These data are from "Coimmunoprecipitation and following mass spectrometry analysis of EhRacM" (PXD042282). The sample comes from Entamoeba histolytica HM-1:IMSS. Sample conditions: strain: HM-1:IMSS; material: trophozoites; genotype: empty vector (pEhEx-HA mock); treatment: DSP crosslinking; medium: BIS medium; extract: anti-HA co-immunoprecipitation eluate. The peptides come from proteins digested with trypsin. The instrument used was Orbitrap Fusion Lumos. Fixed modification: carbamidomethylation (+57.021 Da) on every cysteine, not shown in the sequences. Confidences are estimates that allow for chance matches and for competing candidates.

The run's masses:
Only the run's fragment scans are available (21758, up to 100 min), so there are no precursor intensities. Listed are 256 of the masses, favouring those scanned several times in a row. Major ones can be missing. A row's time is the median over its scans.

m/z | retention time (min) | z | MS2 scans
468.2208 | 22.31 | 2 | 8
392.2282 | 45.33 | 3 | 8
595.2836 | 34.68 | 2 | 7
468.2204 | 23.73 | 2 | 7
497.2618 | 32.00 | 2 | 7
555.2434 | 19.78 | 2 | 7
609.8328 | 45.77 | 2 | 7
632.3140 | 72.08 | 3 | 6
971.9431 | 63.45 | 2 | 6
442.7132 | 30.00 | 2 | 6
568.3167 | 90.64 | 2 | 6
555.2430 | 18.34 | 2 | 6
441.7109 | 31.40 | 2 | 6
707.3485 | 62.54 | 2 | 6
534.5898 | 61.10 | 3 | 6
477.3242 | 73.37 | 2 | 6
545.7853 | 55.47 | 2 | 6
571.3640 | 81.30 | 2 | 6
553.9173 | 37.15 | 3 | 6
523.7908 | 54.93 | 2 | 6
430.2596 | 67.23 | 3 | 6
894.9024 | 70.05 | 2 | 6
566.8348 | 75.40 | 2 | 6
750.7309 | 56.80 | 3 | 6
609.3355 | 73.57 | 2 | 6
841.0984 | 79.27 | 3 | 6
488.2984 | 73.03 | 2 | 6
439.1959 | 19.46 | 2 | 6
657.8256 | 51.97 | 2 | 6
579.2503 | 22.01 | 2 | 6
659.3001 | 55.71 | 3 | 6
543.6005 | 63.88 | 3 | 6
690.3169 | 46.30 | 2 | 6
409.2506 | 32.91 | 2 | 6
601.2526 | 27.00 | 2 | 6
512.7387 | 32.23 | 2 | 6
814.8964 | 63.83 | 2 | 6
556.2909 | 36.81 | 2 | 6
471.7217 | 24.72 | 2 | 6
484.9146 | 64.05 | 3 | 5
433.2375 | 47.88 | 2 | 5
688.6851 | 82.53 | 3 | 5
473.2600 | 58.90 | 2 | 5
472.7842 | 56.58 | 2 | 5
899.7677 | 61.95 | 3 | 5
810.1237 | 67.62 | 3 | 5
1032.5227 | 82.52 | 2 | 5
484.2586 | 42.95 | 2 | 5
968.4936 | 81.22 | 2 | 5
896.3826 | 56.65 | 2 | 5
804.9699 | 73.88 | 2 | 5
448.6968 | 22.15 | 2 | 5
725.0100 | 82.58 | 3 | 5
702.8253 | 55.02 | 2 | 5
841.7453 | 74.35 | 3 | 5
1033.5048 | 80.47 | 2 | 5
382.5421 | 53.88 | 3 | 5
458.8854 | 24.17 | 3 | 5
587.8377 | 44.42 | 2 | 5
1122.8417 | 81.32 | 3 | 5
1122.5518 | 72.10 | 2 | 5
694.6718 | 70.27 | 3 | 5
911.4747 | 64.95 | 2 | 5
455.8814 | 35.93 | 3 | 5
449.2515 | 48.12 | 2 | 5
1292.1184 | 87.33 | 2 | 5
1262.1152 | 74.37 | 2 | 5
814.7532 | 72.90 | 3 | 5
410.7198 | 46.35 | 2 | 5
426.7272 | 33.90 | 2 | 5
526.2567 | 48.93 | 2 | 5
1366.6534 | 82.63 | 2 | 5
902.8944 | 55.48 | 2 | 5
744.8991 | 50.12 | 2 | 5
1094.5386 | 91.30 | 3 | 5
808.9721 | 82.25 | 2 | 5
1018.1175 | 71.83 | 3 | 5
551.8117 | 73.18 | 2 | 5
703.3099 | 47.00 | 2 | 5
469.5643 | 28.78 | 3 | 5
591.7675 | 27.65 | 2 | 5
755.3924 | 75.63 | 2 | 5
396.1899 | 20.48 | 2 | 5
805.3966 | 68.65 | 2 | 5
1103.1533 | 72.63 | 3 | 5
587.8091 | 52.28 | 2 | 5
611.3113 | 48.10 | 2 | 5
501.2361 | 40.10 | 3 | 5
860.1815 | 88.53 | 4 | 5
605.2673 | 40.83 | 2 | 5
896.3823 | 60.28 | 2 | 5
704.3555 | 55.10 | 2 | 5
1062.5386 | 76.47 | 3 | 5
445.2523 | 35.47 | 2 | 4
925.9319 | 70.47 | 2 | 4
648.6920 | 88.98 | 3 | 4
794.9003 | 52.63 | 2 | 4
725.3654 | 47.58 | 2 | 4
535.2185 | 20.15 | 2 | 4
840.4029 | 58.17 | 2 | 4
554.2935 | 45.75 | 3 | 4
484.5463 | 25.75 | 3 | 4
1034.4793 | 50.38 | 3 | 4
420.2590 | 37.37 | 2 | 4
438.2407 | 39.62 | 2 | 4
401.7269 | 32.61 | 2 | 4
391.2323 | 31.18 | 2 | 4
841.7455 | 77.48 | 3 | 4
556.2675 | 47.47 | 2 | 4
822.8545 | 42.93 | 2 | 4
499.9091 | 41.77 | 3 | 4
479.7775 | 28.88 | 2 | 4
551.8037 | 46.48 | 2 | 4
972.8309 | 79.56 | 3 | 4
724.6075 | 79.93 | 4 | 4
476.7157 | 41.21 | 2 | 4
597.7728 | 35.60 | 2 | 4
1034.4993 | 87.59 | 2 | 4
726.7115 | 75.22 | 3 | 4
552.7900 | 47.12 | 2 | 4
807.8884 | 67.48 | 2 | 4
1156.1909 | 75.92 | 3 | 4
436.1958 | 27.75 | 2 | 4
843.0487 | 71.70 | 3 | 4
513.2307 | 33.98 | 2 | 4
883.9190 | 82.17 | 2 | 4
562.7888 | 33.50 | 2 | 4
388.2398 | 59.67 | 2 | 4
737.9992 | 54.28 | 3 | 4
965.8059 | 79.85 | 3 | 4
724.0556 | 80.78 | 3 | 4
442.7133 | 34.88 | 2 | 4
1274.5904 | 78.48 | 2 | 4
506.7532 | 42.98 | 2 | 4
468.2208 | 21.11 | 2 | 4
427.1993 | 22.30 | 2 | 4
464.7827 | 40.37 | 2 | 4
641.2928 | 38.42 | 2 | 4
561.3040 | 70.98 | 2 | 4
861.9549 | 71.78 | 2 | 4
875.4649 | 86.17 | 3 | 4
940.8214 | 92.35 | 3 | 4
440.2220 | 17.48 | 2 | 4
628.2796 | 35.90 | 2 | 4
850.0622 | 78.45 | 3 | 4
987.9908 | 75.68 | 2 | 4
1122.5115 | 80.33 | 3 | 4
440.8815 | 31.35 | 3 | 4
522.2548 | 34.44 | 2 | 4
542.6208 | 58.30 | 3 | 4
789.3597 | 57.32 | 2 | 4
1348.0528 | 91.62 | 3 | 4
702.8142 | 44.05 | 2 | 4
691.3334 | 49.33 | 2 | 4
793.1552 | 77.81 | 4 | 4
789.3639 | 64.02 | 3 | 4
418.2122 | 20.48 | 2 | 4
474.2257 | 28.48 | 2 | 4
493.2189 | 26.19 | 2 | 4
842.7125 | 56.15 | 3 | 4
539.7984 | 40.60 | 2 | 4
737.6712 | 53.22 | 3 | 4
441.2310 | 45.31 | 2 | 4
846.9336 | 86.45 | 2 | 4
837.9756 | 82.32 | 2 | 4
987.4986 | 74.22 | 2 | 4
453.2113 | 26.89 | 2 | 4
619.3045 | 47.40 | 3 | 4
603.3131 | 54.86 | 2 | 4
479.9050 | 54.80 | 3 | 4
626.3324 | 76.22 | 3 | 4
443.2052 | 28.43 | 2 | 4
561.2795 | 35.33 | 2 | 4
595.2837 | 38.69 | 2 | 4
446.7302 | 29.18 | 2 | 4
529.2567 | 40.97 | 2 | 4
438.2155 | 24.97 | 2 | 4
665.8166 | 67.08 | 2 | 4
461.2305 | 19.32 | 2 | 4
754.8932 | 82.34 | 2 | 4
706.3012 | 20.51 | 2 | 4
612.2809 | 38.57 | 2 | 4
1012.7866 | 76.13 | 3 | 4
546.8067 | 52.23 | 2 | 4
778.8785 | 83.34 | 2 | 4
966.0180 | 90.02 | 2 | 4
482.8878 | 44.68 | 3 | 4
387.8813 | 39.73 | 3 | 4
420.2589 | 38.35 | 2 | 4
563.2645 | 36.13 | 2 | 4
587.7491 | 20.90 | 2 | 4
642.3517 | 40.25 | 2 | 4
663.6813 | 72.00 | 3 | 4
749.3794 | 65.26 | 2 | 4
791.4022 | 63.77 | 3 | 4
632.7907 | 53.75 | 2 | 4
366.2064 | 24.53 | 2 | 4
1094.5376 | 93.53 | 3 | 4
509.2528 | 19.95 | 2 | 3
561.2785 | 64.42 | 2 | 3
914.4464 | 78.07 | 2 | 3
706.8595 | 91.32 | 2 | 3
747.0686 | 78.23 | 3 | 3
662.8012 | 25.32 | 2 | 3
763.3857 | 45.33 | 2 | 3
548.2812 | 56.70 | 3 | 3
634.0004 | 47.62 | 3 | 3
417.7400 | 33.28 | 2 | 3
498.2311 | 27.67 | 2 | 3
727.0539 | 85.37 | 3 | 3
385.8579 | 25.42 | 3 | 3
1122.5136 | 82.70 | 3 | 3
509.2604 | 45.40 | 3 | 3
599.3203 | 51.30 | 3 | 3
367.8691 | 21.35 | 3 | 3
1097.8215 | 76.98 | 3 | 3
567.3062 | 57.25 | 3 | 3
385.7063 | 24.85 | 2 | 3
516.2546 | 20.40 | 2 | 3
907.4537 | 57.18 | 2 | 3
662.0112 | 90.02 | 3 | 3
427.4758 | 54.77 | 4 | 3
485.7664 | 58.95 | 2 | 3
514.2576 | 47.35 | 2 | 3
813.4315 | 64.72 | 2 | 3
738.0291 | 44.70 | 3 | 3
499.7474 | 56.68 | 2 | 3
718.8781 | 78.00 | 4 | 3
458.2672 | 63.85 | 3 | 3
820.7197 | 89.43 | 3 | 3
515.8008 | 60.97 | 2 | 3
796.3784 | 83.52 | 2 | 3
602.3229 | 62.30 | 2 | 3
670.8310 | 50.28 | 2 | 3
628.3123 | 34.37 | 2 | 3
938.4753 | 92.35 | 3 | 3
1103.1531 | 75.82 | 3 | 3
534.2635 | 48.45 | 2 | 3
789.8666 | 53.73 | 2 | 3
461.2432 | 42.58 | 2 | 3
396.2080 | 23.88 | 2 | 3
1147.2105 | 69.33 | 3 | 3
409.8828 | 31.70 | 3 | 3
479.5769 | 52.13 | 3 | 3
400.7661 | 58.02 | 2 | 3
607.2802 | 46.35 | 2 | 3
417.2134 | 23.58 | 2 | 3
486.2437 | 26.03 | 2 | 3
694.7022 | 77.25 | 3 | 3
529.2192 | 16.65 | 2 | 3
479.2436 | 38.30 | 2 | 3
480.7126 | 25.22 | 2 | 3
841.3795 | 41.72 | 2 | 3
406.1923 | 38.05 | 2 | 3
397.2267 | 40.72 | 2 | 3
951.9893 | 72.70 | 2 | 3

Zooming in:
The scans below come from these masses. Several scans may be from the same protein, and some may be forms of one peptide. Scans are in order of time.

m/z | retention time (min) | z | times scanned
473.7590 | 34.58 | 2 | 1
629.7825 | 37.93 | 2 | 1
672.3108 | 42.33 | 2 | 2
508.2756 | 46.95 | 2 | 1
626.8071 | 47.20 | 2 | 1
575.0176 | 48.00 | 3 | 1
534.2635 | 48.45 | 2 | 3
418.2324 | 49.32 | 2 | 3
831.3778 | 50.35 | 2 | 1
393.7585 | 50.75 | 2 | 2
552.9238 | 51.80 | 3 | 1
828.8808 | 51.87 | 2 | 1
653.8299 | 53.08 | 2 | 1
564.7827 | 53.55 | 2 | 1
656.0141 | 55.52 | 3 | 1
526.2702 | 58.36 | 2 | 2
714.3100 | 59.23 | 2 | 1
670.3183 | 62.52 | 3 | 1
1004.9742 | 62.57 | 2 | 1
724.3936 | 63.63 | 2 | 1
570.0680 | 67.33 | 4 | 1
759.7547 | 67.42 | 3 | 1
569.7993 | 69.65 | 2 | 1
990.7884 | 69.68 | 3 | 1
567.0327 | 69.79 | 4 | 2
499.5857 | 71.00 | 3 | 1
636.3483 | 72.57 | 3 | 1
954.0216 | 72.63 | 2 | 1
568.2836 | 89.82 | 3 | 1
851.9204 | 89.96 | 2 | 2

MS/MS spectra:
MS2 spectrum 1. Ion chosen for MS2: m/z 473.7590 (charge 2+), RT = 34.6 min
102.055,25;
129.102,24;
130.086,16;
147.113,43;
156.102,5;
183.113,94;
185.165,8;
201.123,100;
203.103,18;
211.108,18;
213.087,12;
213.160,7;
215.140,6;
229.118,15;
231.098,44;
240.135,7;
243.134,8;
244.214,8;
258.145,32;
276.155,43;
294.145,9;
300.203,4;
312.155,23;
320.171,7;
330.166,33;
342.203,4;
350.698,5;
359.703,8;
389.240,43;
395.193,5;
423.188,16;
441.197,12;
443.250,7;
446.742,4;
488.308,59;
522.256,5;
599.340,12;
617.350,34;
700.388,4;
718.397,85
Leading candidate: EVTEVIEK
Chance of being right: 0.99
Source protein: Nuclease domain containing protein (EHI_101240, C4M8B5)
Interpreted peaks:
* 102.055 = a1
* 129.102 = y1-H2O
* 130.086 = y1-NH3
* 147.113 = y1
* 185.165 = int VI-CO
* 201.123 = a2
* 203.103 = int TE-CO
* 211.108 = b2-H2O
* 213.087 = int TE-H2O
* 213.160 = int VI
* 215.140 = int IE-CO
* 229.118 = b2
* 231.098 = int TE
* 243.134 = int IE
* 258.145 = y2-H2O
* 276.155 = y2
* 312.155 = b3-H2O
* 330.166 = b3
* 342.203 = int EVI
* 350.698 = y6-H2O²⁺
* 359.703 = y6²⁺
* 389.240 = y3
* 441.197 = b4-H2O
* 443.250 = int TEVI
* 488.308 = y4
* 599.340 = y5-H2O
* 617.350 = y5
* 700.388 = y6-H2O
* 718.397 = y6

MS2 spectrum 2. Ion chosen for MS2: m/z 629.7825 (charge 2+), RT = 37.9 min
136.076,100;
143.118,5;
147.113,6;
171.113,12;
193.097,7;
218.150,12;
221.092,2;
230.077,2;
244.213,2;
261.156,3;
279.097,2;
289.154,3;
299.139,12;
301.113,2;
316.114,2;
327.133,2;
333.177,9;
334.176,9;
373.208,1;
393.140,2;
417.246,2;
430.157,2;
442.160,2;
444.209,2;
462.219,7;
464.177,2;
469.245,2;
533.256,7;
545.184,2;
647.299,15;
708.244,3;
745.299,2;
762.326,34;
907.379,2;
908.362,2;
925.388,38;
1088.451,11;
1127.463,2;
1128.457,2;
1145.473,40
Leading candidate: IGYYDNAEDAK
Chance of being right: 0.99
Source protein: Nuclease domain containing protein (EHI_101240, C4M8B5)
Interpreted peaks:
* 136.076 = imm Y
* 143.118 = a2
* 147.113 = y1
* 171.113 = b2
* 193.097 = int GY-CO
* 218.150 = y2
* 221.092 = int GY
* 230.077 = int DN
* 279.097 = int YD
* 299.139 = int YY-CO
* 301.113 = int DNA
* 316.114 = int AED
* 327.133 = int YY
* 333.177 = y3
* 334.176 = b3
* 393.140 = int YDN
* 430.157 = int DNAE
* 442.160 = int YYD
* 444.209 = y4-H2O
* 462.219 = y4
* 464.177 = int YDNA
* 533.256 = y5
* 647.299 = y6
* 745.299 = y7-NH3
* 762.326 = y7
* 907.379 = y8-H2O
* 925.388 = y8
* 1088.451 = y9
* 1127.463 = y10-H2O
* 1128.457 = y10-NH3
* 1145.473 = y10

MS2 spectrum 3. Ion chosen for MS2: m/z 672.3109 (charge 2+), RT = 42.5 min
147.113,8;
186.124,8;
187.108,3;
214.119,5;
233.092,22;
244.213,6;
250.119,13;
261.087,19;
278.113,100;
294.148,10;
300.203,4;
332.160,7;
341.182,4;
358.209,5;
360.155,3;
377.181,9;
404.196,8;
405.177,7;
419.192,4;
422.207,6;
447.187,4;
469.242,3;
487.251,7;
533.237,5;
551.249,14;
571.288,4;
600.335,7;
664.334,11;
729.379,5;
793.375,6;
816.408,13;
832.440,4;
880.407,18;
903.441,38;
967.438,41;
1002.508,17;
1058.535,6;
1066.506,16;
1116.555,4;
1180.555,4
Leading candidate: YNVSSEIEQM[Oxidation]K
Chance of being right: 0.99
Source protein: Nuclease domain containing protein (EHI_101240, C4M8B5)
Interpreted peaks:
* 147.113 = y1
* 186.124 = int NV-CO
* 187.108 = int VS
* 214.119 = int NV
* 250.119 = a2
* 261.087 = b2-NH3
* 278.113 = b2
* 294.148 = y2
* 358.209 = y3-CH4SO
* 360.155 = b3-NH3
* 377.181 = b3
* 404.196 = y3-H2O
* 405.177 = y3-NH3
* 422.207 = y3
* 447.187 = b4-NH3
* 487.251 = y4-CH4SO
* 533.237 = b5-H2O
* 551.249 = b5
* 600.335 = y5-CH4SO
* 664.334 = y5
* 729.379 = y6-CH4SO
* 793.375 = b7
* 816.408 = y7-CH4SO
* 880.407 = y7
* 903.441 = y8-CH4SO
* 967.438 = y8
* 1002.508 = y9-CH4SO
* 1066.506 = y9
* 1116.555 = y10-CH4SO
* 1180.555 = y10

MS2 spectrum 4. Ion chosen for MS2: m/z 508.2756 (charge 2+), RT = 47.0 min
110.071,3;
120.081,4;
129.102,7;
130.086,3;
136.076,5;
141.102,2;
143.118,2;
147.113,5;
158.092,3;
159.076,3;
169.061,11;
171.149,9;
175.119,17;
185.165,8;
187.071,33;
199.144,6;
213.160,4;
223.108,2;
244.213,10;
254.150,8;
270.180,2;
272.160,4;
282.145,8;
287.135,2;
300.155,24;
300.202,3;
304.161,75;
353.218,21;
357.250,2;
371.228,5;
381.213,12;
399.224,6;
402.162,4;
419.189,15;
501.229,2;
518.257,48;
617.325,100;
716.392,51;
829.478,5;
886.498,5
Leading candidate: EGLVVVDER
Chance of being right: 0.99
Source protein: Nuclease domain containing protein (EHI_101240, C4M8B5)
Interpreted peaks:
* 158.092 = y1-NH3
* 159.076 = a2
* 169.061 = b2-H2O
* 171.149 = int VV-CO
* 175.119 = y1
* 185.165 = int LV-CO
* 187.071 = b2
* 199.144 = int VV
* 213.160 = int LV
* 270.180 = int GLV
* 272.160 = a3
* 282.145 = b3-H2O
* 287.135 = y2-NH3
* 300.155 = b3
* 304.161 = y2
* 371.228 = a4
* 381.213 = b4-H2O
* 399.224 = b4
* 402.162 = y3-NH3
* 419.189 = y3
* 501.229 = y4-NH3
* 518.257 = y4
* 617.325 = y5
* 716.392 = y6
* 829.478 = y7
* 886.498 = y8

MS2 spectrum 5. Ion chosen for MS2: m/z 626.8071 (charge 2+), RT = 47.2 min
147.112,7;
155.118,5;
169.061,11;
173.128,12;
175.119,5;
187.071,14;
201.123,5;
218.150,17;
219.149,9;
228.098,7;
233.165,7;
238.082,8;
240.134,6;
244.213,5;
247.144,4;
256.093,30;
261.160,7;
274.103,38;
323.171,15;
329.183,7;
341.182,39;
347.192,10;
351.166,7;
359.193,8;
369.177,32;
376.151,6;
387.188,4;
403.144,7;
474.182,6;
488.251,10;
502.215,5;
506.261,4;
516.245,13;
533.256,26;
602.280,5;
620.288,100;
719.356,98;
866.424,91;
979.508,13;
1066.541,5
Leading candidate: EGSLFVSGEEAK
Chance of being right: 0.99
Source protein: Nuclease domain containing protein (EHI_101240, C4M8B5)
Interpreted peaks:
* 147.112 = y1
* 169.061 = b2-H2O
* 187.071 = b2
* 201.123 = y2-NH3
* 218.150 = y2
* 219.149 = int FV-CO
* 233.165 = int LF-CO
* 247.144 = int FV
* 256.093 = b3-H2O
* 261.160 = int LF
* 274.103 = b3
* 329.183 = y3-H2O
* 347.192 = y3
* 359.193 = a4
* 369.177 = b4-H2O
* 387.188 = b4
* 403.144 = int SGEE
* 516.245 = b5-H2O
* 533.256 = y5
* 602.280 = y6-H2O
* 620.288 = y6
* 719.356 = y7
* 866.424 = y8
* 979.508 = y9
* 1066.541 = y10

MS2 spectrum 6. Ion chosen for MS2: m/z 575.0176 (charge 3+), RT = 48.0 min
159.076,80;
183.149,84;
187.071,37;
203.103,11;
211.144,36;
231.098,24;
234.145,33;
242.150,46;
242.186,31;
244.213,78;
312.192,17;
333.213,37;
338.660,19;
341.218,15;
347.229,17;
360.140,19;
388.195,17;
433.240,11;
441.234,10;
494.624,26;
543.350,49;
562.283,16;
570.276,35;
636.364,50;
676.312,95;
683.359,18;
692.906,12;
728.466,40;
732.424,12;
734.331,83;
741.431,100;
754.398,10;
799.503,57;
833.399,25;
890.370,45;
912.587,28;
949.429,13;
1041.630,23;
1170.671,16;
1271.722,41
Leading candidate: LKPITEEIAGKPVTVK
Chance of being right: 0.99
Source protein: Nuclease domain containing protein (EHI_101240, C4M8B5)
Interpreted peaks:
* 242.150 = int IAG
* 242.186 = b2
* 312.192 = int PIT
* 347.229 = y3
* 360.140 = int TEE
* 441.234 = int PITE
* 494.624 = y14³⁺
* 543.350 = y5
* 570.276 = int PITEE
* 636.364 = y12²⁺
* 683.359 = int PITEEI
* 692.906 = y13²⁺
* 728.466 = y7
* 732.424 = y14-H2O²⁺
* 741.431 = y14²⁺
* 799.503 = y8
* 912.587 = y9
* 1041.630 = y10
* 1170.671 = y11
* 1271.722 = y12

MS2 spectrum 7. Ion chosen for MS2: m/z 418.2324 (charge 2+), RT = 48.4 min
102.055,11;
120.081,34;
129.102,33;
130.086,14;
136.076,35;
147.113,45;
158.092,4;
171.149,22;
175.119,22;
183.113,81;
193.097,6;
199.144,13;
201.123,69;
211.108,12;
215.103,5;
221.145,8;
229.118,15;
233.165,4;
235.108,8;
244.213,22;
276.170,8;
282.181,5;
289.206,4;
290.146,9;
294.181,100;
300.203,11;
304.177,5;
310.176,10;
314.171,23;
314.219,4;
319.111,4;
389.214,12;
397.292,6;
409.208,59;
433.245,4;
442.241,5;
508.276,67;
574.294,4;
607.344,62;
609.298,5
Leading candidate: EVVVDFK
Chance of being right: 0.99
Source protein: Nuclease domain containing protein (EHI_101240, C4M8B5)
Interpreted peaks:
* 102.055 = a1
* 120.081 = imm F
* 129.102 = y1-H2O
* 130.086 = y1-NH3
* 147.113 = y1
* 171.149 = int VV-CO
* 199.144 = int VV
* 201.123 = a2
* 211.108 = b2-H2O
* 215.103 = int VD
* 229.118 = b2
* 276.170 = y2-H2O
* 294.181 = y2
* 304.177 = y5²⁺
* 310.176 = b3-H2O
* 314.171 = int VVD
* 409.208 = y3
* 508.276 = y4
* 607.344 = y5

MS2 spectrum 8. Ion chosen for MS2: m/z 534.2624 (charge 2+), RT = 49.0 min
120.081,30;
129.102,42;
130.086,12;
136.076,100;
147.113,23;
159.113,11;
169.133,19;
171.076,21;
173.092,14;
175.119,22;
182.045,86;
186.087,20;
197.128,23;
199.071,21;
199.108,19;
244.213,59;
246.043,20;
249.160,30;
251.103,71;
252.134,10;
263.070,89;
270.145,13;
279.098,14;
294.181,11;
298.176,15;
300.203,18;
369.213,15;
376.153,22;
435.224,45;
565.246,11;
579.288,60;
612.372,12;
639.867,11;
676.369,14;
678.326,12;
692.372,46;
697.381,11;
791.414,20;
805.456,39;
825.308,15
Leading candidate: DM[Oxidation]LIGNNFK
Chance of being right: 0.99
Source protein: Nuclease domain containing protein (EHI_101240, C4M8B5)
Interpreted peaks:
* 120.081 = imm F
* 129.102 = y1-H2O
* 130.086 = y1-NH3
* 147.113 = y1
* 199.071 = b2-CH4SO
* 263.070 = b2
* 294.181 = y2
* 376.153 = b3
* 579.288 = y5
* 692.372 = y6
* 805.456 = y7

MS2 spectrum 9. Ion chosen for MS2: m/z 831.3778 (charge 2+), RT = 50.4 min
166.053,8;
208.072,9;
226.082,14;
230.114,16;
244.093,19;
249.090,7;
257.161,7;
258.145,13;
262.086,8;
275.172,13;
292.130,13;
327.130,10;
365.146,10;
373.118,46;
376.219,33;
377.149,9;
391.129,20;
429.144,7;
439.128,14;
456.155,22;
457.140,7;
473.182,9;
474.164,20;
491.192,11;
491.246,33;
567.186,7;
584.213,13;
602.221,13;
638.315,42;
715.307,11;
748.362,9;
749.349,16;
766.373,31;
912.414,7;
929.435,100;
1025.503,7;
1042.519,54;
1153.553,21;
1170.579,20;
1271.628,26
Leading candidate: ENM[Oxidation]TQIYQFDTQK
Chance of being right: 0.99
Source protein: Nuclease domain containing protein (EHI_101240, C4M8B5)
Interpreted peaks:
* 226.082 = b2-H2O
* 230.114 = int TQ
* 244.093 = b2
* 249.090 = int M[Oxidation]T
* 257.161 = y2-H2O
* 258.145 = y2-NH3
* 262.086 = int NM[Oxidation]
* 275.172 = y2
* 292.130 = int YQ
* 327.130 = b3-CH4SO
* 373.118 = b3-H2O
* 376.219 = y3
* 377.149 = int M[Oxidation]TQ
* 391.129 = b3
* 474.164 = b4-H2O
* 491.192 = int NM[Oxidation]TQ
* 491.246 = y4
* 602.221 = b5-H2O
* 638.315 = y5
* 715.307 = b6-H2O
* 748.362 = y6-H2O
* 749.349 = y6-NH3
* 766.373 = y6
* 912.414 = y7-NH3
* 929.435 = y7
* 1025.503 = y8-NH3
* 1042.519 = y8
* 1153.553 = y9-NH3
* 1170.579 = y9
* 1271.628 = y10

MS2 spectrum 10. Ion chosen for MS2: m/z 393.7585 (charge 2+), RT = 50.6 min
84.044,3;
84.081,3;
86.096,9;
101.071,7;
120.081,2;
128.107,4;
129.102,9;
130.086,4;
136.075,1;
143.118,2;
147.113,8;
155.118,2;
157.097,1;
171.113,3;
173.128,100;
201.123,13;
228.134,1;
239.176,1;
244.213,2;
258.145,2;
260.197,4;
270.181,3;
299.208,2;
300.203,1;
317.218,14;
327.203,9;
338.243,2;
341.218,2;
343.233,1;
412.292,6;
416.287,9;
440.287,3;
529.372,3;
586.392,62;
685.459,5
Leading candidate: TVGLVGLK
Chance of being right: 0.99
Source protein: Nuclease domain containing protein (EHI_101240, C4M8B5)
Interpreted peaks:
* 84.081 = imm K-NH3
* 86.096 = imm L/I
* 129.102 = y1-H2O
* 130.086 = y1-NH3
* 143.118 = int GL-CO
* 147.113 = y1
* 157.097 = int VG
* 171.113 = int GL
* 173.128 = a2
* 201.123 = b2
* 258.145 = b3
* 260.197 = y2
* 270.181 = int VGL
* 299.208 = y3-H2O
* 317.218 = y3
* 327.203 = int GLVG
* 343.233 = y7²⁺
* 416.287 = y4
* 529.372 = y5
* 586.392 = y6
* 685.459 = y7

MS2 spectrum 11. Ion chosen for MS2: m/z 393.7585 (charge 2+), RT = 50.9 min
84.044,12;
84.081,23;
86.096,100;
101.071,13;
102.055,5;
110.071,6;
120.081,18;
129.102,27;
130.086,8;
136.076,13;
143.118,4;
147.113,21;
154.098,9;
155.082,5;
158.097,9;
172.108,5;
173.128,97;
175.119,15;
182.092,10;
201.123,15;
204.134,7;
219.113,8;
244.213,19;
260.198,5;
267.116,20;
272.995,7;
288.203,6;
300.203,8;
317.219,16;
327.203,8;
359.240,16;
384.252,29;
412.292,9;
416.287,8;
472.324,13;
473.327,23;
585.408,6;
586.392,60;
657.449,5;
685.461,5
The same precursor as scan 10 and at about the same time. Recurring here: scan 10's b2, y1, y2, y3, y4, y6 and y7.
Leading candidate: TVGLVGLK
Chance of being right: 0.99
Source protein: Nuclease domain containing protein (EHI_101240, C4M8B5)
Interpreted peaks:
* 84.081 = imm K-NH3
* 86.096 = imm L/I
* 129.102 = y1-H2O
* 130.086 = y1-NH3
* 147.113 = y1
* 173.128 = a2
* 201.123 = b2
* 260.198 = y2
* 317.219 = y3
* 327.203 = int GLVG
* 416.287 = y4
* 586.392 = y6
* 685.461 = y7

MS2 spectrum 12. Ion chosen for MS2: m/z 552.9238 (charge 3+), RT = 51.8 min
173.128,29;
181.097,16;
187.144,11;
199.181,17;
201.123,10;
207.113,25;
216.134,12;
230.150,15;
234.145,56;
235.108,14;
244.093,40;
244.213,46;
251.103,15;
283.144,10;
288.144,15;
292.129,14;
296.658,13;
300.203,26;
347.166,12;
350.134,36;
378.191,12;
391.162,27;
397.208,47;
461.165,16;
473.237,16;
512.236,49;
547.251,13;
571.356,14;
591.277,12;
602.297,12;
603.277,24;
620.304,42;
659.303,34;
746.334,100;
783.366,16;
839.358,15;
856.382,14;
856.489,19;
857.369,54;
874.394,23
Leading candidate: TKDQFYQSFDYSK
Chance of being right: 0.99
Source protein: Nuclease domain containing protein (EHI_101240, C4M8B5)
Interpreted peaks:
* 207.113 = int SF-CO
* 216.134 = y2-H2O
* 230.150 = b2
* 234.145 = y2
* 235.108 = int SF
* 244.093 = int DQ
* 251.103 = int YS
* 292.129 = int YQ
* 350.134 = int SFD
* 391.162 = int DQF
* 397.208 = y3
* 473.237 = b4
* 512.236 = y4
* 547.251 = parent-NH3³⁺
* 602.297 = b5-H2O
* 603.277 = b5-NH3
* 620.304 = b5
* 659.303 = y5
* 746.334 = y6
* 783.366 = b6
* 856.382 = y7-H2O
* 857.369 = y7-NH3
* 874.394 = y7

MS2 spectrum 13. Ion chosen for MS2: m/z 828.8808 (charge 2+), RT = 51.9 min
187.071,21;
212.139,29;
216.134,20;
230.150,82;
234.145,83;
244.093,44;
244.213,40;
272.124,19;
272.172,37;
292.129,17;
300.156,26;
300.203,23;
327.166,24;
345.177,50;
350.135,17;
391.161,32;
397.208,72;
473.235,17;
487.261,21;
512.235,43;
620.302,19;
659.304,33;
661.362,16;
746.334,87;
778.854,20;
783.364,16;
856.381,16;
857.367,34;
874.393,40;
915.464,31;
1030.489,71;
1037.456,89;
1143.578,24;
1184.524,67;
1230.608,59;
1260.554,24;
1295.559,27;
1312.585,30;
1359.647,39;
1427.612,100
The same neutral mass as scan 12, in a different charge state and at about the same time. Shared peaks include that scan's b5, b6, y2, y3, y4, y5, y6 and y7.
Leading candidate: TKDQFYQSFDYSK
Chance of being right: 0.99
Source protein: Nuclease domain containing protein (EHI_101240, C4M8B5)
Interpreted peaks:
* 212.139 = b2-H2O
* 216.134 = y2-H2O
* 230.150 = b2
* 234.145 = y2
* 244.093 = int DQ
* 292.129 = int YQ
* 327.166 = b3-H2O
* 345.177 = b3
* 350.135 = int SFD
* 391.161 = int DQF
* 397.208 = y3
* 473.235 = b4
* 512.235 = y4
* 620.302 = b5
* 659.304 = y5
* 746.334 = y6
* 783.364 = b6
* 856.381 = y7-H2O
* 857.367 = y7-NH3
* 874.393 = y7
* 1037.456 = y8
* 1184.524 = y9
* 1260.554 = b10
* 1295.559 = y10-NH3
* 1312.585 = y10
* 1427.612 = y11

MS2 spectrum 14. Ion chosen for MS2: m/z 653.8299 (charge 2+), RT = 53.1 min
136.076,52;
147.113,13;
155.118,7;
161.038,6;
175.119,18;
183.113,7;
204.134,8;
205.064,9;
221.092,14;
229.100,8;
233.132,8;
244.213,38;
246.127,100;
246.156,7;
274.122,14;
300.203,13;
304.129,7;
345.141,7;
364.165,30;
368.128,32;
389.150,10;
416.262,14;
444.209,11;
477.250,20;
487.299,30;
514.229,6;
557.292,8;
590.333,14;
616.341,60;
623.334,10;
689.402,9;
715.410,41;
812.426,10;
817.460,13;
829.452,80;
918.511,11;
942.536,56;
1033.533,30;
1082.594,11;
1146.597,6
Leading candidate: CIDTGAVIICGK
Chance of being right: 0.99
Source protein: Nuclease domain containing protein (EHI_101240, C4M8B5)
Interpreted peaks:
* 147.113 = y1
* 204.134 = y2
* 246.127 = a2
* 274.122 = b2
* 345.141 = int DTGA
* 364.165 = y3
* 389.150 = b3
* 477.250 = y4
* 590.333 = y5
* 689.402 = y6
* 817.460 = y8
* 918.511 = y9
* 1033.533 = y10

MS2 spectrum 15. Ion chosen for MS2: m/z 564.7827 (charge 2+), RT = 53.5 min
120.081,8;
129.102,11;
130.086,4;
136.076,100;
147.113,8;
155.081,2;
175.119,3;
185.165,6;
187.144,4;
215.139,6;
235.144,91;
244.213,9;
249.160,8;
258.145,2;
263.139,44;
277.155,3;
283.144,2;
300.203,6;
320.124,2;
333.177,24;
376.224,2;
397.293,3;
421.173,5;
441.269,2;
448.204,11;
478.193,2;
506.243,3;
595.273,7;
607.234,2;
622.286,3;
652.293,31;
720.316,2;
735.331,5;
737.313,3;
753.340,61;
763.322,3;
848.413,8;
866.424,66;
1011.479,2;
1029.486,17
Leading candidate: VYLTGFDGEK
Chance of being right: 0.99
Source protein: Nuclease domain containing protein (EHI_101240, C4M8B5)
Interpreted peaks:
* 120.081 = imm F
* 129.102 = y1-H2O
* 130.086 = y1-NH3
* 136.076 = imm Y
* 147.113 = y1
* 187.144 = int LT-CO
* 215.139 = int LT
* 235.144 = a2
* 249.160 = int YL-CO
* 258.145 = y2-H2O
* 263.139 = b2
* 277.155 = int YL
* 320.124 = int GFD
* 333.177 = y3
* 376.224 = b3
* 421.173 = int TGFD
* 448.204 = y4
* 506.243 = y9-H2O²⁺
* 595.273 = y5
* 652.293 = y6
* 735.331 = y7-H2O
* 753.340 = y7
* 848.413 = y8-H2O
* 866.424 = y8
* 1011.479 = y9-H2O
* 1029.486 = y9

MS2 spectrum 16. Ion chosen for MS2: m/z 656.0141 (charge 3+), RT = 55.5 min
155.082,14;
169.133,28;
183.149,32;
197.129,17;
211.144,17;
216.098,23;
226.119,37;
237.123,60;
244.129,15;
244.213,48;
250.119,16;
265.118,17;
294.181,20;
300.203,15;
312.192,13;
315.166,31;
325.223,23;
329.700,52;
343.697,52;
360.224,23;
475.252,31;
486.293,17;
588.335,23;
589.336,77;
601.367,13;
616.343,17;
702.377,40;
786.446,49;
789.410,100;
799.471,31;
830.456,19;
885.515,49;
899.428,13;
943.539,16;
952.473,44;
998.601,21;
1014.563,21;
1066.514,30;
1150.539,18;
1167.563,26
Leading candidate: TYKPVPITNYSNLDNVK
Chance of being right: 0.99
Source protein: Nuclease domain containing protein (EHI_101240, C4M8B5)
Interpreted peaks:
* 169.133 = int PV-CO
* 183.149 = int PI-CO
* 197.129 = int PV
* 211.144 = int PI
* 216.098 = int TN
* 237.123 = a2
* 265.118 = b2
* 294.181 = int PVP
* 312.192 = int PIT
* 325.223 = int KPV
* 343.697 = b6²⁺
* 360.224 = y3
* 475.252 = y4
* 588.335 = y5
* 589.336 = b5
* 702.377 = y6
* 789.410 = y7
* 799.471 = b7
* 952.473 = y8
* 1014.563 = b9
* 1066.514 = y9
* 1150.539 = y10-NH3
* 1167.563 = y10
Looks chimeric with: ATAALVNAAALAQK (2+), giving b3 244.129, b4 315.166, y6 601.367, y8 786.446, y9 885.515, y10 998.601

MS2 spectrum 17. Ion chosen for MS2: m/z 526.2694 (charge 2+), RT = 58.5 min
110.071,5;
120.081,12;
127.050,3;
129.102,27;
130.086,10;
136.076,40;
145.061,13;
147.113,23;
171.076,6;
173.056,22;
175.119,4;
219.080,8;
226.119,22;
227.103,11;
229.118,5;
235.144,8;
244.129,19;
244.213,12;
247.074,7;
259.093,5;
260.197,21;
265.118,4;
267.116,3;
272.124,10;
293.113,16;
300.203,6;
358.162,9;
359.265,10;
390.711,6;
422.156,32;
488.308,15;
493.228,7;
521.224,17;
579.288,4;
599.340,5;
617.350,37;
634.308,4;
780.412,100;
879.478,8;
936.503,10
Leading candidate: DMLIGNNFK
Chance of being right: 0.80
Source protein: Nuclease domain containing protein (EHI_101240, C4M8B5), if the peptide is right
Interpreted peaks:
* 120.081 = imm F
* 129.102 = y1-H2O
* 130.086 = y1-NH3
* 147.113 = y1
* 219.080 = a2
* 247.074 = b2
* 579.288 = y5
* 936.503 = y8

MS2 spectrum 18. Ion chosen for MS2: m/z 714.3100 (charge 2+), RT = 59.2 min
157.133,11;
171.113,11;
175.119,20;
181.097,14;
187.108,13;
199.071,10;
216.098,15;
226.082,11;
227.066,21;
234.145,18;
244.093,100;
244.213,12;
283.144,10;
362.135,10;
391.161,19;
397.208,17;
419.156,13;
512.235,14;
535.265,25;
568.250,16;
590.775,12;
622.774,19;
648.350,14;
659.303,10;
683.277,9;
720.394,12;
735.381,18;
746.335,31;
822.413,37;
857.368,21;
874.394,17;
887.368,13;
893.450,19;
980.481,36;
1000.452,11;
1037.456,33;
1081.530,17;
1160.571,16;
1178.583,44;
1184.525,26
Against scan 13, the neutral mass is about 229.14 Da lighter. The peaks in common include scan 13's y2, y3, y4, y5, y6, y7, y8 and y9. Shifted by that mass: that scan's b4 to 244.093 (b2 here), b5 to 391.161 (b3 here).
Leading candidate: DQFYQSFDYSK
Chance of being right: 0.99
Source protein: Nuclease domain containing protein (EHI_101240, C4M8B5)
Interpreted peaks:
* 216.098 = a2
* 226.082 = b2-H2O
* 227.066 = b2-NH3
* 234.145 = y2
* 244.093 = b2
* 391.161 = b3
* 397.208 = y3
* 512.235 = y4
* 659.303 = y5
* 746.335 = y6
* 857.368 = y7-NH3
* 874.394 = y7
* 1037.456 = y8
* 1184.525 = y9

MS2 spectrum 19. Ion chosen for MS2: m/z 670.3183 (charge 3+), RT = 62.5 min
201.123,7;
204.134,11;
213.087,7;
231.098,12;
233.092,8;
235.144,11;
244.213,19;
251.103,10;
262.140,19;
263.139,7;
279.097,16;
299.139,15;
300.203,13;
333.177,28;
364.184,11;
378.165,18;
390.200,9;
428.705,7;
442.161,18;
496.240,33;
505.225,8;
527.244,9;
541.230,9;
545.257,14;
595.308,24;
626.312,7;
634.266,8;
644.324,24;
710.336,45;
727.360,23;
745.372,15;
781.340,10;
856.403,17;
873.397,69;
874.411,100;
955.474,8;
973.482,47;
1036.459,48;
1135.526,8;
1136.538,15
Leading candidate: KGEETVTEVYYDVYADK
Chance of being right: 0.99
Source protein: Nuclease domain containing protein (EHI_101240, C4M8B5)
Interpreted peaks:
* 201.123 = int TV
* 213.087 = int ET-H2O
* 231.098 = int ET
* 235.144 = int VY-CO
* 262.140 = y2
* 263.139 = int VY
* 333.177 = y3
* 364.184 = b7-H2O²⁺
* 378.165 = int YDV
* 428.705 = b8-H2O²⁺
* 442.161 = int YYD
* 496.240 = y4
* 527.244 = b5-H2O
* 541.230 = int VYYD
* 545.257 = b5
* 595.308 = y5
* 626.312 = b6-H2O
* 644.324 = b6
* 710.336 = y6
* 727.360 = b7-H2O
* 745.372 = b7
* 856.403 = b8-H2O
* 873.397 = y7
* 874.411 = b8
* 955.474 = b9-H2O
* 973.482 = b9
* 1036.459 = y8
* 1135.526 = y9
* 1136.538 = b10
Looks chimeric with: YDDSYHAVFQFEDGEGK (3+), giving y2 204.134, b2 279.097, y4 390.200, y5 505.225, y6 634.266, y7 781.340

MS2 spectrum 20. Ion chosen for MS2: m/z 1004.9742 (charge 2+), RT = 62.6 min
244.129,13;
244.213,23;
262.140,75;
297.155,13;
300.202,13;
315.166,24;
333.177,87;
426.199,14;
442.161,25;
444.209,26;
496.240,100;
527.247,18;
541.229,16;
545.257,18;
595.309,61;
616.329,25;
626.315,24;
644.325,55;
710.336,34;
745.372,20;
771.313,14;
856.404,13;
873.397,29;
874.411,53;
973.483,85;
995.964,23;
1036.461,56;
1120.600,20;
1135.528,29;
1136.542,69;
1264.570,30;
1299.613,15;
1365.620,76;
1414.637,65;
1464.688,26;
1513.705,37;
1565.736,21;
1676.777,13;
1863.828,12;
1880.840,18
Same neutral mass as scan 19, at another charge and at about the same time. Recurring here: that scan's y2, y3, y4, y5, y6, y7, y8 and y9.
Leading candidate: KGEETVTEVYYDVYADK
Chance of being right: 0.99
Source protein: Nuclease domain containing protein (EHI_101240, C4M8B5)
Interpreted peaks:
* 244.129 = y2-H2O
* 262.140 = y2
* 297.155 = b3-H2O
* 315.166 = b3
* 333.177 = y3
* 426.199 = b4-H2O
* 442.161 = int YYD
* 444.209 = b4
* 496.240 = y4
* 527.247 = b5-H2O
* 541.229 = int VYYD
* 545.257 = b5
* 595.309 = y5
* 616.329 = a6
* 626.315 = b6-H2O
* 644.325 = b6
* 710.336 = y6
* 745.372 = b7
* 856.404 = b8-H2O
* 873.397 = y7
* 874.411 = b8
* 973.483 = b9
* 995.964 = parent-H2O²⁺
* 1036.461 = y8
* 1135.528 = y9
* 1136.542 = b10
* 1264.570 = y10
* 1299.613 = b11
* 1365.620 = y11
* 1414.637 = b12
* 1464.688 = y12
* 1513.705 = b13
* 1565.736 = y13
* 1676.777 = b14
* 1863.828 = y16-NH3
* 1880.840 = y16

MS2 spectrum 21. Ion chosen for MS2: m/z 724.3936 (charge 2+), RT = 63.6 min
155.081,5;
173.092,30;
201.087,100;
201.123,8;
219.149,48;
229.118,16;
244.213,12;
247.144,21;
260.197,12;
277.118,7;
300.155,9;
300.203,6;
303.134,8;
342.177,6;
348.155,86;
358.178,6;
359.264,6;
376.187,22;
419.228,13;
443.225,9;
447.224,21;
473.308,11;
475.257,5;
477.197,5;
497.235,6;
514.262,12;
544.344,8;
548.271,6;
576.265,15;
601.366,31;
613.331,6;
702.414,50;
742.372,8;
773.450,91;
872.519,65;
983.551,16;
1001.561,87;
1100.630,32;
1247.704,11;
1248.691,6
Leading candidate: AEFVEVATGANVLK
Chance of being right: 0.99
Source protein: Nuclease domain containing protein (EHI_101240, C4M8B5)
Interpreted peaks:
* 173.092 = a2
* 201.087 = b2
* 201.123 = int VE-CO
* 219.149 = int FV-CO
* 229.118 = int VE
* 247.144 = int FV
* 260.197 = y2
* 277.118 = int EF
* 300.155 = int EVA
* 342.177 = int GANV
* 348.155 = b3
* 358.178 = int EFV-H2O
* 359.264 = y3
* 376.187 = int EFV
* 419.228 = a4
* 447.224 = b4
* 473.308 = y4
* 475.257 = int FVEV
* 544.344 = y5
* 548.271 = a5
* 576.265 = b5
* 601.366 = y6
* 702.414 = y7
* 773.450 = y8
* 872.519 = y9
* 983.551 = y10-H2O
* 1001.561 = y10
* 1100.630 = y11
* 1247.704 = y12

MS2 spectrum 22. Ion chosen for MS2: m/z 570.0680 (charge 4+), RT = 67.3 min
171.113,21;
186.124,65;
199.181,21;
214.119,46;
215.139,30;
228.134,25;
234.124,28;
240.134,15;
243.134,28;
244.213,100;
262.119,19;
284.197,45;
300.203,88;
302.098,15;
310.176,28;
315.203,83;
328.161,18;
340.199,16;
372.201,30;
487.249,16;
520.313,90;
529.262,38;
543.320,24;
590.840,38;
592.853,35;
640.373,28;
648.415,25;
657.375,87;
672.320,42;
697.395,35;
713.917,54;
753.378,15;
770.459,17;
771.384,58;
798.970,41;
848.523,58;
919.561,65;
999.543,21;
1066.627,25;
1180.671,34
Leading candidate: IEKDGEVLNVNFASIKPLYK
Chance of being right: 0.99
Source protein: Nuclease domain containing protein (EHI_101240, C4M8B5)
Interpreted peaks:
* 215.139 = a2
* 243.134 = b2
* 302.098 = int DGE
* 310.176 = y2
* 328.161 = int NVN
* 520.313 = y4
* 590.840 = y10²⁺
* 640.373 = y11²⁺
* 672.320 = b6
* 697.395 = y12²⁺
* 753.378 = b7-H2O
* 771.384 = b7
* 848.523 = y7
* 919.561 = y8
* 1066.627 = y9
* 1180.671 = y10

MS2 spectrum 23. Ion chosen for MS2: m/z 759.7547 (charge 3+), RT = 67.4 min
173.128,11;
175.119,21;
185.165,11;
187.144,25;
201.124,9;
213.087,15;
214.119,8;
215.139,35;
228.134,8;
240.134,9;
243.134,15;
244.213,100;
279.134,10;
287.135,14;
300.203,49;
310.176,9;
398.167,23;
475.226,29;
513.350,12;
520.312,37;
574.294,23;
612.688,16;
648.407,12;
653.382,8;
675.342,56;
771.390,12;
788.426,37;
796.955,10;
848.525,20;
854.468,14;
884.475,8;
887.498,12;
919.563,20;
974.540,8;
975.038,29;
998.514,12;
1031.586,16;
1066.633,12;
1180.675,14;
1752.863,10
Same neutral mass as scan 22, at another charge and at about the same time. Recurring here: scan 22's b2, b7, y2, y4, y7, y8, y9 and y10.
Leading candidate: IEKDGEVLNVNFASIKPLYK
Chance of being right: 0.99
Source protein: Nuclease domain containing protein (EHI_101240, C4M8B5)
Interpreted peaks:
* 215.139 = a2
* 243.134 = b2
* 310.176 = y2
* 520.312 = y4
* 648.407 = y5
* 771.390 = b7
* 848.525 = y7
* 884.475 = b8
* 887.498 = y16-H2O²⁺
* 919.563 = y8
* 998.514 = b9
* 1066.633 = y9
* 1180.675 = y10

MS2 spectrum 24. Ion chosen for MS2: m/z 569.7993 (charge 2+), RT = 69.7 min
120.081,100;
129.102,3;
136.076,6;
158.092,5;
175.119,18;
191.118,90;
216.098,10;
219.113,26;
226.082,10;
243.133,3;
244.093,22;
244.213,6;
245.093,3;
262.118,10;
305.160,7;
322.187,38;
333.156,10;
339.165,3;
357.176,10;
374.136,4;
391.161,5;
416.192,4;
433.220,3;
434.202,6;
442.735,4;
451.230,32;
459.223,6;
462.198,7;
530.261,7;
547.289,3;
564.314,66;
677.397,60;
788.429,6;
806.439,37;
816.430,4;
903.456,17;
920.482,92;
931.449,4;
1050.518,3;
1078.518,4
Leading candidate: AFNELIEFR
Chance of being right: 0.99
Source protein: Nuclease domain containing protein (EHI_101240, C4M8B5)
Interpreted peaks:
* 120.081 = imm F
* 158.092 = y1-NH3
* 175.119 = y1
* 191.118 = a2
* 216.098 = int NE-CO
* 219.113 = b2
* 226.082 = int NE-H2O
* 243.133 = int EL
* 244.093 = int NE
* 262.118 = int FN
* 305.160 = a3
* 322.187 = y2
* 333.156 = b3
* 339.165 = int NEL-H2O
* 357.176 = int NEL
* 391.161 = int FNE
* 433.220 = y3-H2O
* 434.202 = y3-NH3
* 451.230 = y3
* 462.198 = b4
* 547.289 = y4-NH3
* 564.314 = y4
* 677.397 = y5
* 788.429 = y6-H2O
* 806.439 = y6
* 903.456 = y7-NH3
* 920.482 = y7
* 1050.518 = y8-NH3

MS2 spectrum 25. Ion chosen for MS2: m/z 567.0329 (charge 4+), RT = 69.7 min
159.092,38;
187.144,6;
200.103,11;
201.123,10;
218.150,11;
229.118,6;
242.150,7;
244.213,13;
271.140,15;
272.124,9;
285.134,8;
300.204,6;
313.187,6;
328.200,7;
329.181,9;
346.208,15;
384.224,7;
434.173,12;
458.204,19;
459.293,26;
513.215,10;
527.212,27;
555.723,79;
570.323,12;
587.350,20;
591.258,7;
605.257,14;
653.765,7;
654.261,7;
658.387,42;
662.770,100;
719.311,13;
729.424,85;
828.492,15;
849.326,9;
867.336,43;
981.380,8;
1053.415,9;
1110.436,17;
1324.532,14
Leading candidate: HFHDNSEWGVDLVAAQLQAK
Chance of being right: 0.99
Source protein: Nuclease domain containing protein (EHI_101240, C4M8B5)
Interpreted peaks:
* 159.092 = imm W
* 200.103 = int AQ
* 201.123 = y2-NH3
* 218.150 = y2
* 229.118 = int DL
* 242.150 = int QL
* 271.140 = int AAQ
* 272.124 = int GVD
* 285.134 = b2
* 313.187 = int AQL
* 328.200 = y3-H2O
* 329.181 = y3-NH3
* 346.208 = y3
* 384.224 = int AAQL
* 434.173 = b7²⁺
* 458.204 = int WGVD
* 459.293 = y4
* 527.212 = b8²⁺
* 555.723 = b9²⁺
* 570.323 = y5-NH3
* 587.350 = y5
* 605.257 = b10²⁺
* 653.765 = b11-H2O²⁺
* 654.261 = b11-NH3²⁺
* 658.387 = y6
* 662.770 = b11²⁺
* 719.311 = b12²⁺
* 729.424 = y7
* 828.492 = y8
* 849.326 = b7-H2O
* 867.336 = b7
* 1053.415 = b8
* 1110.436 = b9
* 1324.532 = b11

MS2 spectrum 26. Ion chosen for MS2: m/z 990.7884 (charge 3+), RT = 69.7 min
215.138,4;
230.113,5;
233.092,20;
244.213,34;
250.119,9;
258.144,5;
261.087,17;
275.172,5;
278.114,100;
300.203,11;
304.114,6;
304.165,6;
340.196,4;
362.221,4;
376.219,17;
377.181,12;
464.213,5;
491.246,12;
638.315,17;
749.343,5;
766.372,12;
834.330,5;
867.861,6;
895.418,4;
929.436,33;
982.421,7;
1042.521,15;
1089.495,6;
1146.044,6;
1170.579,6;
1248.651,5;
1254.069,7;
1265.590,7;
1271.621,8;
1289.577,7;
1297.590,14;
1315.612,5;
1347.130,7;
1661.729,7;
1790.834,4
Compared with scan 9, the neutral mass is about 1308.60 Da heavier. Shared peaks include that scan's y3, y4, y5, y6, y7, y8, y9 and y10.
Leading candidate: YNVSSEIEQMKENM[Oxidation]TQIYQFDTQK
Chance of being right: 0.90
Also possible: YNVSSEIEQM[Oxidation]KENMTQIYQFDTQK, probability 0.10
Positional isomers that this scan does not fully resolve.
Source protein: Nuclease domain containing protein (EHI_101240, C4M8B5)
Interpreted peaks (first sequence):
* 230.113 = int TQ
* 250.119 = a2
* 258.144 = y2-NH3
* 261.087 = b2-NH3
* 275.172 = y2
* 278.114 = b2
* 304.114 = int SSE
* 376.219 = y3
* 377.181 = b3
* 464.213 = b4
* 491.246 = y4
* 638.315 = y5
* 749.343 = y6-NH3
* 766.372 = y6
* 895.418 = y14²⁺
* 929.436 = y7
* 1042.521 = y8
* 1089.495 = y17²⁺
* 1146.044 = y18²⁺
* 1170.579 = y9
* 1254.069 = y20²⁺
* 1265.590 = y21-CH4SO²⁺
* 1271.621 = y10
* 1297.590 = y21²⁺
* 1347.130 = y22²⁺

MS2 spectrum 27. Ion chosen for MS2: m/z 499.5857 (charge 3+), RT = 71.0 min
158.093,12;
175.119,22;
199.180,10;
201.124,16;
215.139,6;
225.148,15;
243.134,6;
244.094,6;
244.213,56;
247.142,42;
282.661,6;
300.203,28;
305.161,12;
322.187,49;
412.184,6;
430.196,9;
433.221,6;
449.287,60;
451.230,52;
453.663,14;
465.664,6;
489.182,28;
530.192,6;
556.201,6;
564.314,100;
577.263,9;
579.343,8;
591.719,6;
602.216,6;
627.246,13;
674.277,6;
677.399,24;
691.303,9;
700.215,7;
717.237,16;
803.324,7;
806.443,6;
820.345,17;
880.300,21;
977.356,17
Compared with scan 24, the neutral mass is about 358.15 Da heavier. The peaks in common include scan 24's y1, y2, y3, y4, y5 and y6. Shifted by that mass: scan 24's b2 to 577.263 (b5 here), b3 to 691.303 (b6 here), b4 to 820.345 (b7 here).
Leading candidate: DDKAFNELIEFR
Chance of being right: 0.99
Source protein: Nuclease domain containing protein (EHI_101240, C4M8B5)
Interpreted peaks:
* 158.093 = y1-NH3
* 175.119 = y1
* 215.139 = int EL-CO
* 243.134 = int EL
* 244.094 = int NE
* 282.661 = y4²⁺
* 305.161 = y2-NH3
* 322.187 = y2
* 412.184 = b4-H2O
* 430.196 = b4
* 433.221 = y3-H2O
* 451.230 = y3
* 564.314 = y4
* 577.263 = b5
* 674.277 = b6-NH3
* 677.399 = y5
* 691.303 = b6
* 803.324 = b7-NH3
* 806.443 = y6
* 820.345 = b7

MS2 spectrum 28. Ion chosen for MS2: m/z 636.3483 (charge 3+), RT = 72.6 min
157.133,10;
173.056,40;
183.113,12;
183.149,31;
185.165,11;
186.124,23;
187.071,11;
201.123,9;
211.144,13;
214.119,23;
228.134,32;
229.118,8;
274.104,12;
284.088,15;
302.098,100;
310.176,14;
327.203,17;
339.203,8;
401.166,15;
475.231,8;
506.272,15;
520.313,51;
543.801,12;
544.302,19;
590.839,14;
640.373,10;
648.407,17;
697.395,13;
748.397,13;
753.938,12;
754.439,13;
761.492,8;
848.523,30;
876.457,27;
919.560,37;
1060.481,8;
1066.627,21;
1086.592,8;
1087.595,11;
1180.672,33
Against scan 23, the neutral mass is about 370.22 Da lighter. Recurring here: scan 23's y2, y4, y5, y7, y8, y9 and y10. Shifted by that mass: that scan's b7 to 401.166 (b4 here).
Leading candidate: DGEVLNVNFASIKPLYK
Chance of being right: 0.99
Source protein: Nuclease domain containing protein (EHI_101240, C4M8B5)
Interpreted peaks:
* 173.056 = b2
* 183.113 = int SI-H2O
* 183.149 = int PL-CO
* 186.124 = int NV-CO
* 187.071 = int GE
* 201.123 = int SI
* 211.144 = int PL
* 214.119 = int NV
* 228.134 = int LN
* 229.118 = int EV
* 274.104 = a3
* 284.088 = b3-H2O
* 302.098 = b3
* 310.176 = y2
* 327.203 = int VLN
* 401.166 = b4
* 475.231 = int NVNF
* 520.313 = y4
* 590.839 = y10²⁺
* 640.373 = y11²⁺
* 648.407 = y5
* 697.395 = y12²⁺
* 753.938 = y13²⁺
* 754.439 = y13²⁺+i
* 761.492 = y6
* 848.523 = y7
* 919.560 = y8
* 1066.627 = y9
* 1180.672 = y10
Looks chimeric with: ALPIQELPFSR (2+), giving y4 506.272, y6 748.397, y7 876.457, y9 1086.592

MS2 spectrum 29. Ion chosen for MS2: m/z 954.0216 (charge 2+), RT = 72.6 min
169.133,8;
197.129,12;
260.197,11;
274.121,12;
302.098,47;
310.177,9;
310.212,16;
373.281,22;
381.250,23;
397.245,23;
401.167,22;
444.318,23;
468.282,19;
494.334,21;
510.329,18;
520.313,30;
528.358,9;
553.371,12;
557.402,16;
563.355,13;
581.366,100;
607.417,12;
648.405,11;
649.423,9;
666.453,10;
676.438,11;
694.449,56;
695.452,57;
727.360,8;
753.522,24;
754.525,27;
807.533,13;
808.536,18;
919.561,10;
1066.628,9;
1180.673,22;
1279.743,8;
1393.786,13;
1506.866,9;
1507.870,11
Same neutral mass as scan 28, in a different charge state and at about the same time. Shared peaks include that scan's b3, b4, y2, y4, y5, y8, y9 and y10.
Leading candidate: DGEVLNVNFASIKPLYK
Chance of being right: 0.99
Source protein: Nuclease domain containing protein (EHI_101240, C4M8B5)
Interpreted peaks:
* 302.098 = b3
* 310.177 = y2
* 401.167 = b4
* 520.313 = y4
* 648.405 = y5
* 727.360 = b7
* 919.561 = y8
* 1066.628 = y9
* 1180.673 = y10
* 1279.743 = y11
* 1393.786 = y12
* 1506.866 = y13
* 1507.870 = y13+i

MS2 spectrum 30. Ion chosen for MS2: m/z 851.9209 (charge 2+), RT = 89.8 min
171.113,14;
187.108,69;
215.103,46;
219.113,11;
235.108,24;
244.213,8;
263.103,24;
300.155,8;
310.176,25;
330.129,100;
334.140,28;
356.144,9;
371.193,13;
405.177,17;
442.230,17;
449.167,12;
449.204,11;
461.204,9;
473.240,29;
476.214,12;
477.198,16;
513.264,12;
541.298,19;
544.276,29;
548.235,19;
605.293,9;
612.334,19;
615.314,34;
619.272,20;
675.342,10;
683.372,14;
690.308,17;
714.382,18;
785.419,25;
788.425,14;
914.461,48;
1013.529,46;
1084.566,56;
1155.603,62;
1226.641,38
Leading candidate: DVDFAAAVEAVAAYYK
Chance of being right: 0.99
Source protein: Nuclease domain containing protein (EHI_101240, C4M8B5)
Interpreted peaks:
* 171.113 = int AV
* 187.108 = a2
* 215.103 = b2
* 219.113 = int FA
* 235.108 = int AY
* 263.103 = int DF
* 300.155 = int AVE
* 310.176 = y2
* 330.129 = b3
* 334.140 = int DFA
* 371.193 = int AAVE
* 405.177 = int DFAA
* 449.204 = a4
* 473.240 = y3
* 477.198 = b4
* 544.276 = y4
* 548.235 = b5
* 615.314 = y5
* 619.272 = b6
* 690.308 = b7
* 714.382 = y6
* 785.419 = y7
* 914.461 = y8
* 1013.529 = y9
* 1084.566 = y10
* 1155.603 = y11
* 1226.641 = y12

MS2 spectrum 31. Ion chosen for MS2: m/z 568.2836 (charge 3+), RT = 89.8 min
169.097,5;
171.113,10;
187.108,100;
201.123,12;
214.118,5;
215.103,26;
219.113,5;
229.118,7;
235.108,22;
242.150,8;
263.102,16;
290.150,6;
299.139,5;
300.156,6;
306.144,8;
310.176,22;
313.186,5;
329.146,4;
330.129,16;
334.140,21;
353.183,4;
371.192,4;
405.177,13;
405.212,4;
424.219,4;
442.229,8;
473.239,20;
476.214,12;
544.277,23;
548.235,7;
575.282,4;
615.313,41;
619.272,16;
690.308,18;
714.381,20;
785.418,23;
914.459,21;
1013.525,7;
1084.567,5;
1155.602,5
Same neutral mass as scan 30, at another charge and at about the same time. The peaks in common include that scan's y4, y5, y6, y7, y8, y9, y10 and y11.
Leading candidate: DVDFAAAVEAVAAYYK
Chance of being right: 0.99
Source protein: Nuclease domain containing protein (EHI_101240, C4M8B5)
Interpreted peaks:
* 171.113 = int AV
* 187.108 = a2
* 201.123 = int VE-CO
* 214.118 = int AAA
* 215.103 = b2
* 219.113 = int FA
* 229.118 = int VE
* 235.108 = int AY
* 242.150 = int AAV
* 263.102 = int DF
* 290.150 = int FAA
* 300.156 = int AVE
* 306.144 = int AAY
* 310.176 = y2
* 313.186 = int AAAV
* 330.129 = b3
* 334.140 = int DFA
* 371.192 = int AAVE
* 405.177 = int DFAA
* 405.212 = int VAAY
* 473.239 = y3
* 544.277 = y4
* 548.235 = b5
* 615.313 = y5
* 619.272 = b6
* 690.308 = b7
* 714.381 = y6
* 785.418 = y7
* 914.459 = y8
* 1013.525 = y9
* 1084.567 = y10
* 1155.602 = y11

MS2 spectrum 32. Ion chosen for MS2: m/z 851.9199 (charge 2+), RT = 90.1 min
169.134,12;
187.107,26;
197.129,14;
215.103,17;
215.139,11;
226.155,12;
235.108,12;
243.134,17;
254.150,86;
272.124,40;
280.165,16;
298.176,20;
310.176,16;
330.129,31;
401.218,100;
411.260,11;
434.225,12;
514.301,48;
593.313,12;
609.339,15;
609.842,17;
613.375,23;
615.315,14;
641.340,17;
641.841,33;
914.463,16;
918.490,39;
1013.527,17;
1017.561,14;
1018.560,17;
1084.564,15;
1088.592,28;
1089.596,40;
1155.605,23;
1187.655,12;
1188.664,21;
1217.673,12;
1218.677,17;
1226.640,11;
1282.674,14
Same precursor as scan 30 and at about the same time. The peaks in common include scan 30's b3, y2, y5, y8, y9, y10, y11 and y12.
Leading candidate: DVDFAAAVEAVAAYYK
Chance of being right: 0.99
Source protein: Nuclease domain containing protein (EHI_101240, C4M8B5)
Interpreted peaks:
* 187.107 = a2
* 215.103 = b2
* 310.176 = y2
* 330.129 = b3
* 615.315 = y5
* 914.463 = y8
* 1013.527 = y9
* 1084.564 = y10
* 1155.605 = y11
* 1226.640 = y12

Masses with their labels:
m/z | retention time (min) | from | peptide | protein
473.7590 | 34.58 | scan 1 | EVTEVIEK | Nuclease domain containing protein (C4M8B5)
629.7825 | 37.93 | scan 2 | IGYYDNAEDAK | Nuclease domain containing protein (C4M8B5)
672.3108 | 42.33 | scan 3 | YNVSSEIEQM[Oxidation]K | Nuclease domain containing protein (C4M8B5)
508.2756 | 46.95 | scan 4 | EGLVVVDER | Nuclease domain containing protein (C4M8B5)
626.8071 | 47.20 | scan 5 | EGSLFVSGEEAK | Nuclease domain containing protein (C4M8B5)
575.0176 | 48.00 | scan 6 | LKPITEEIAGKPVTVK | Nuclease domain containing protein (C4M8B5)
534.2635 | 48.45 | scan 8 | DM[Oxidation]LIGNNFK | Nuclease domain containing protein (C4M8B5)
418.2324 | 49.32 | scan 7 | EVVVDFK | Nuclease domain containing protein (C4M8B5)
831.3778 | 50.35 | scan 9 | ENM[Oxidation]TQIYQFDTQK | Nuclease domain containing protein (C4M8B5)
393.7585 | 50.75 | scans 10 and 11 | TVGLVGLK | Nuclease domain containing protein (C4M8B5)
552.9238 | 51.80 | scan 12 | TKDQFYQSFDYSK | Nuclease domain containing protein (C4M8B5)
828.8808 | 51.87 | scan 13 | TKDQFYQSFDYSK | Nuclease domain containing protein (C4M8B5)
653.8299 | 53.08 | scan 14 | CIDTGAVIICGK | Nuclease domain containing protein (C4M8B5)
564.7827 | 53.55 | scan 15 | VYLTGFDGEK | Nuclease domain containing protein (C4M8B5)
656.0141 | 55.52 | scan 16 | TYKPVPITNYSNLDNVK | Nuclease domain containing protein (C4M8B5)
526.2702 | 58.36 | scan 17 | DMLIGNNFK (uncertain) | Nuclease domain containing protein (C4M8B5), if the peptide is right
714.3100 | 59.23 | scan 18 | DQFYQSFDYSK | Nuclease domain containing protein (C4M8B5)
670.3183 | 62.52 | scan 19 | KGEETVTEVYYDVYADK | Nuclease domain containing protein (C4M8B5)
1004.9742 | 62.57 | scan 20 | KGEETVTEVYYDVYADK | Nuclease domain containing protein (C4M8B5)
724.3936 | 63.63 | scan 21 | AEFVEVATGANVLK | Nuclease domain containing protein (C4M8B5)
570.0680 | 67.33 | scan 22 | IEKDGEVLNVNFASIKPLYK | Nuclease domain containing protein (C4M8B5)
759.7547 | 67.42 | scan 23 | IEKDGEVLNVNFASIKPLYK | Nuclease domain containing protein (C4M8B5)
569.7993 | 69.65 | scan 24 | AFNELIEFR | Nuclease domain containing protein (C4M8B5)
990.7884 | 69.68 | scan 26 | YNVSSEIEQMKENM[Oxidation]TQIYQFDTQK (site uncertain) | Nuclease domain containing protein (C4M8B5)
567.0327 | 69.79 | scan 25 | HFHDNSEWGVDLVAAQLQAK | Nuclease domain containing protein (C4M8B5)
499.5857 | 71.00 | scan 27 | DDKAFNELIEFR | Nuclease domain containing protein (C4M8B5)
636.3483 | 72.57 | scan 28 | DGEVLNVNFASIKPLYK | Nuclease domain containing protein (C4M8B5)
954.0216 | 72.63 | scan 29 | DGEVLNVNFASIKPLYK | Nuclease domain containing protein (C4M8B5)
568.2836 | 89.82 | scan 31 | DVDFAAAVEAVAAYYK | Nuclease domain containing protein (C4M8B5)
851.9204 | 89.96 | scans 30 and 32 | DVDFAAAVEAVAAYYK | Nuclease domain containing protein (C4M8B5)

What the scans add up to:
- Scans 1, 2, 3, 4, 5, 6, 7, 8, 9, 10, 11, 12, 13, 14, 15, 16, 18, 19, 20, 21, 22, 23, 24, 25, 26, 27, 28, 29, 30, 31 and 32: 24 peptides of Nuclease domain containing protein (EHI_101240, C4M8B5). These scans cover residues 354-373, 375-386, 412-428, 438-459, 467-492, 552-558, 592-615, 618-625, 641-661, 697-722, 725-748, 754-769, 771-782 and 805-824 of its 843 residues. Scan 17 may belong here too.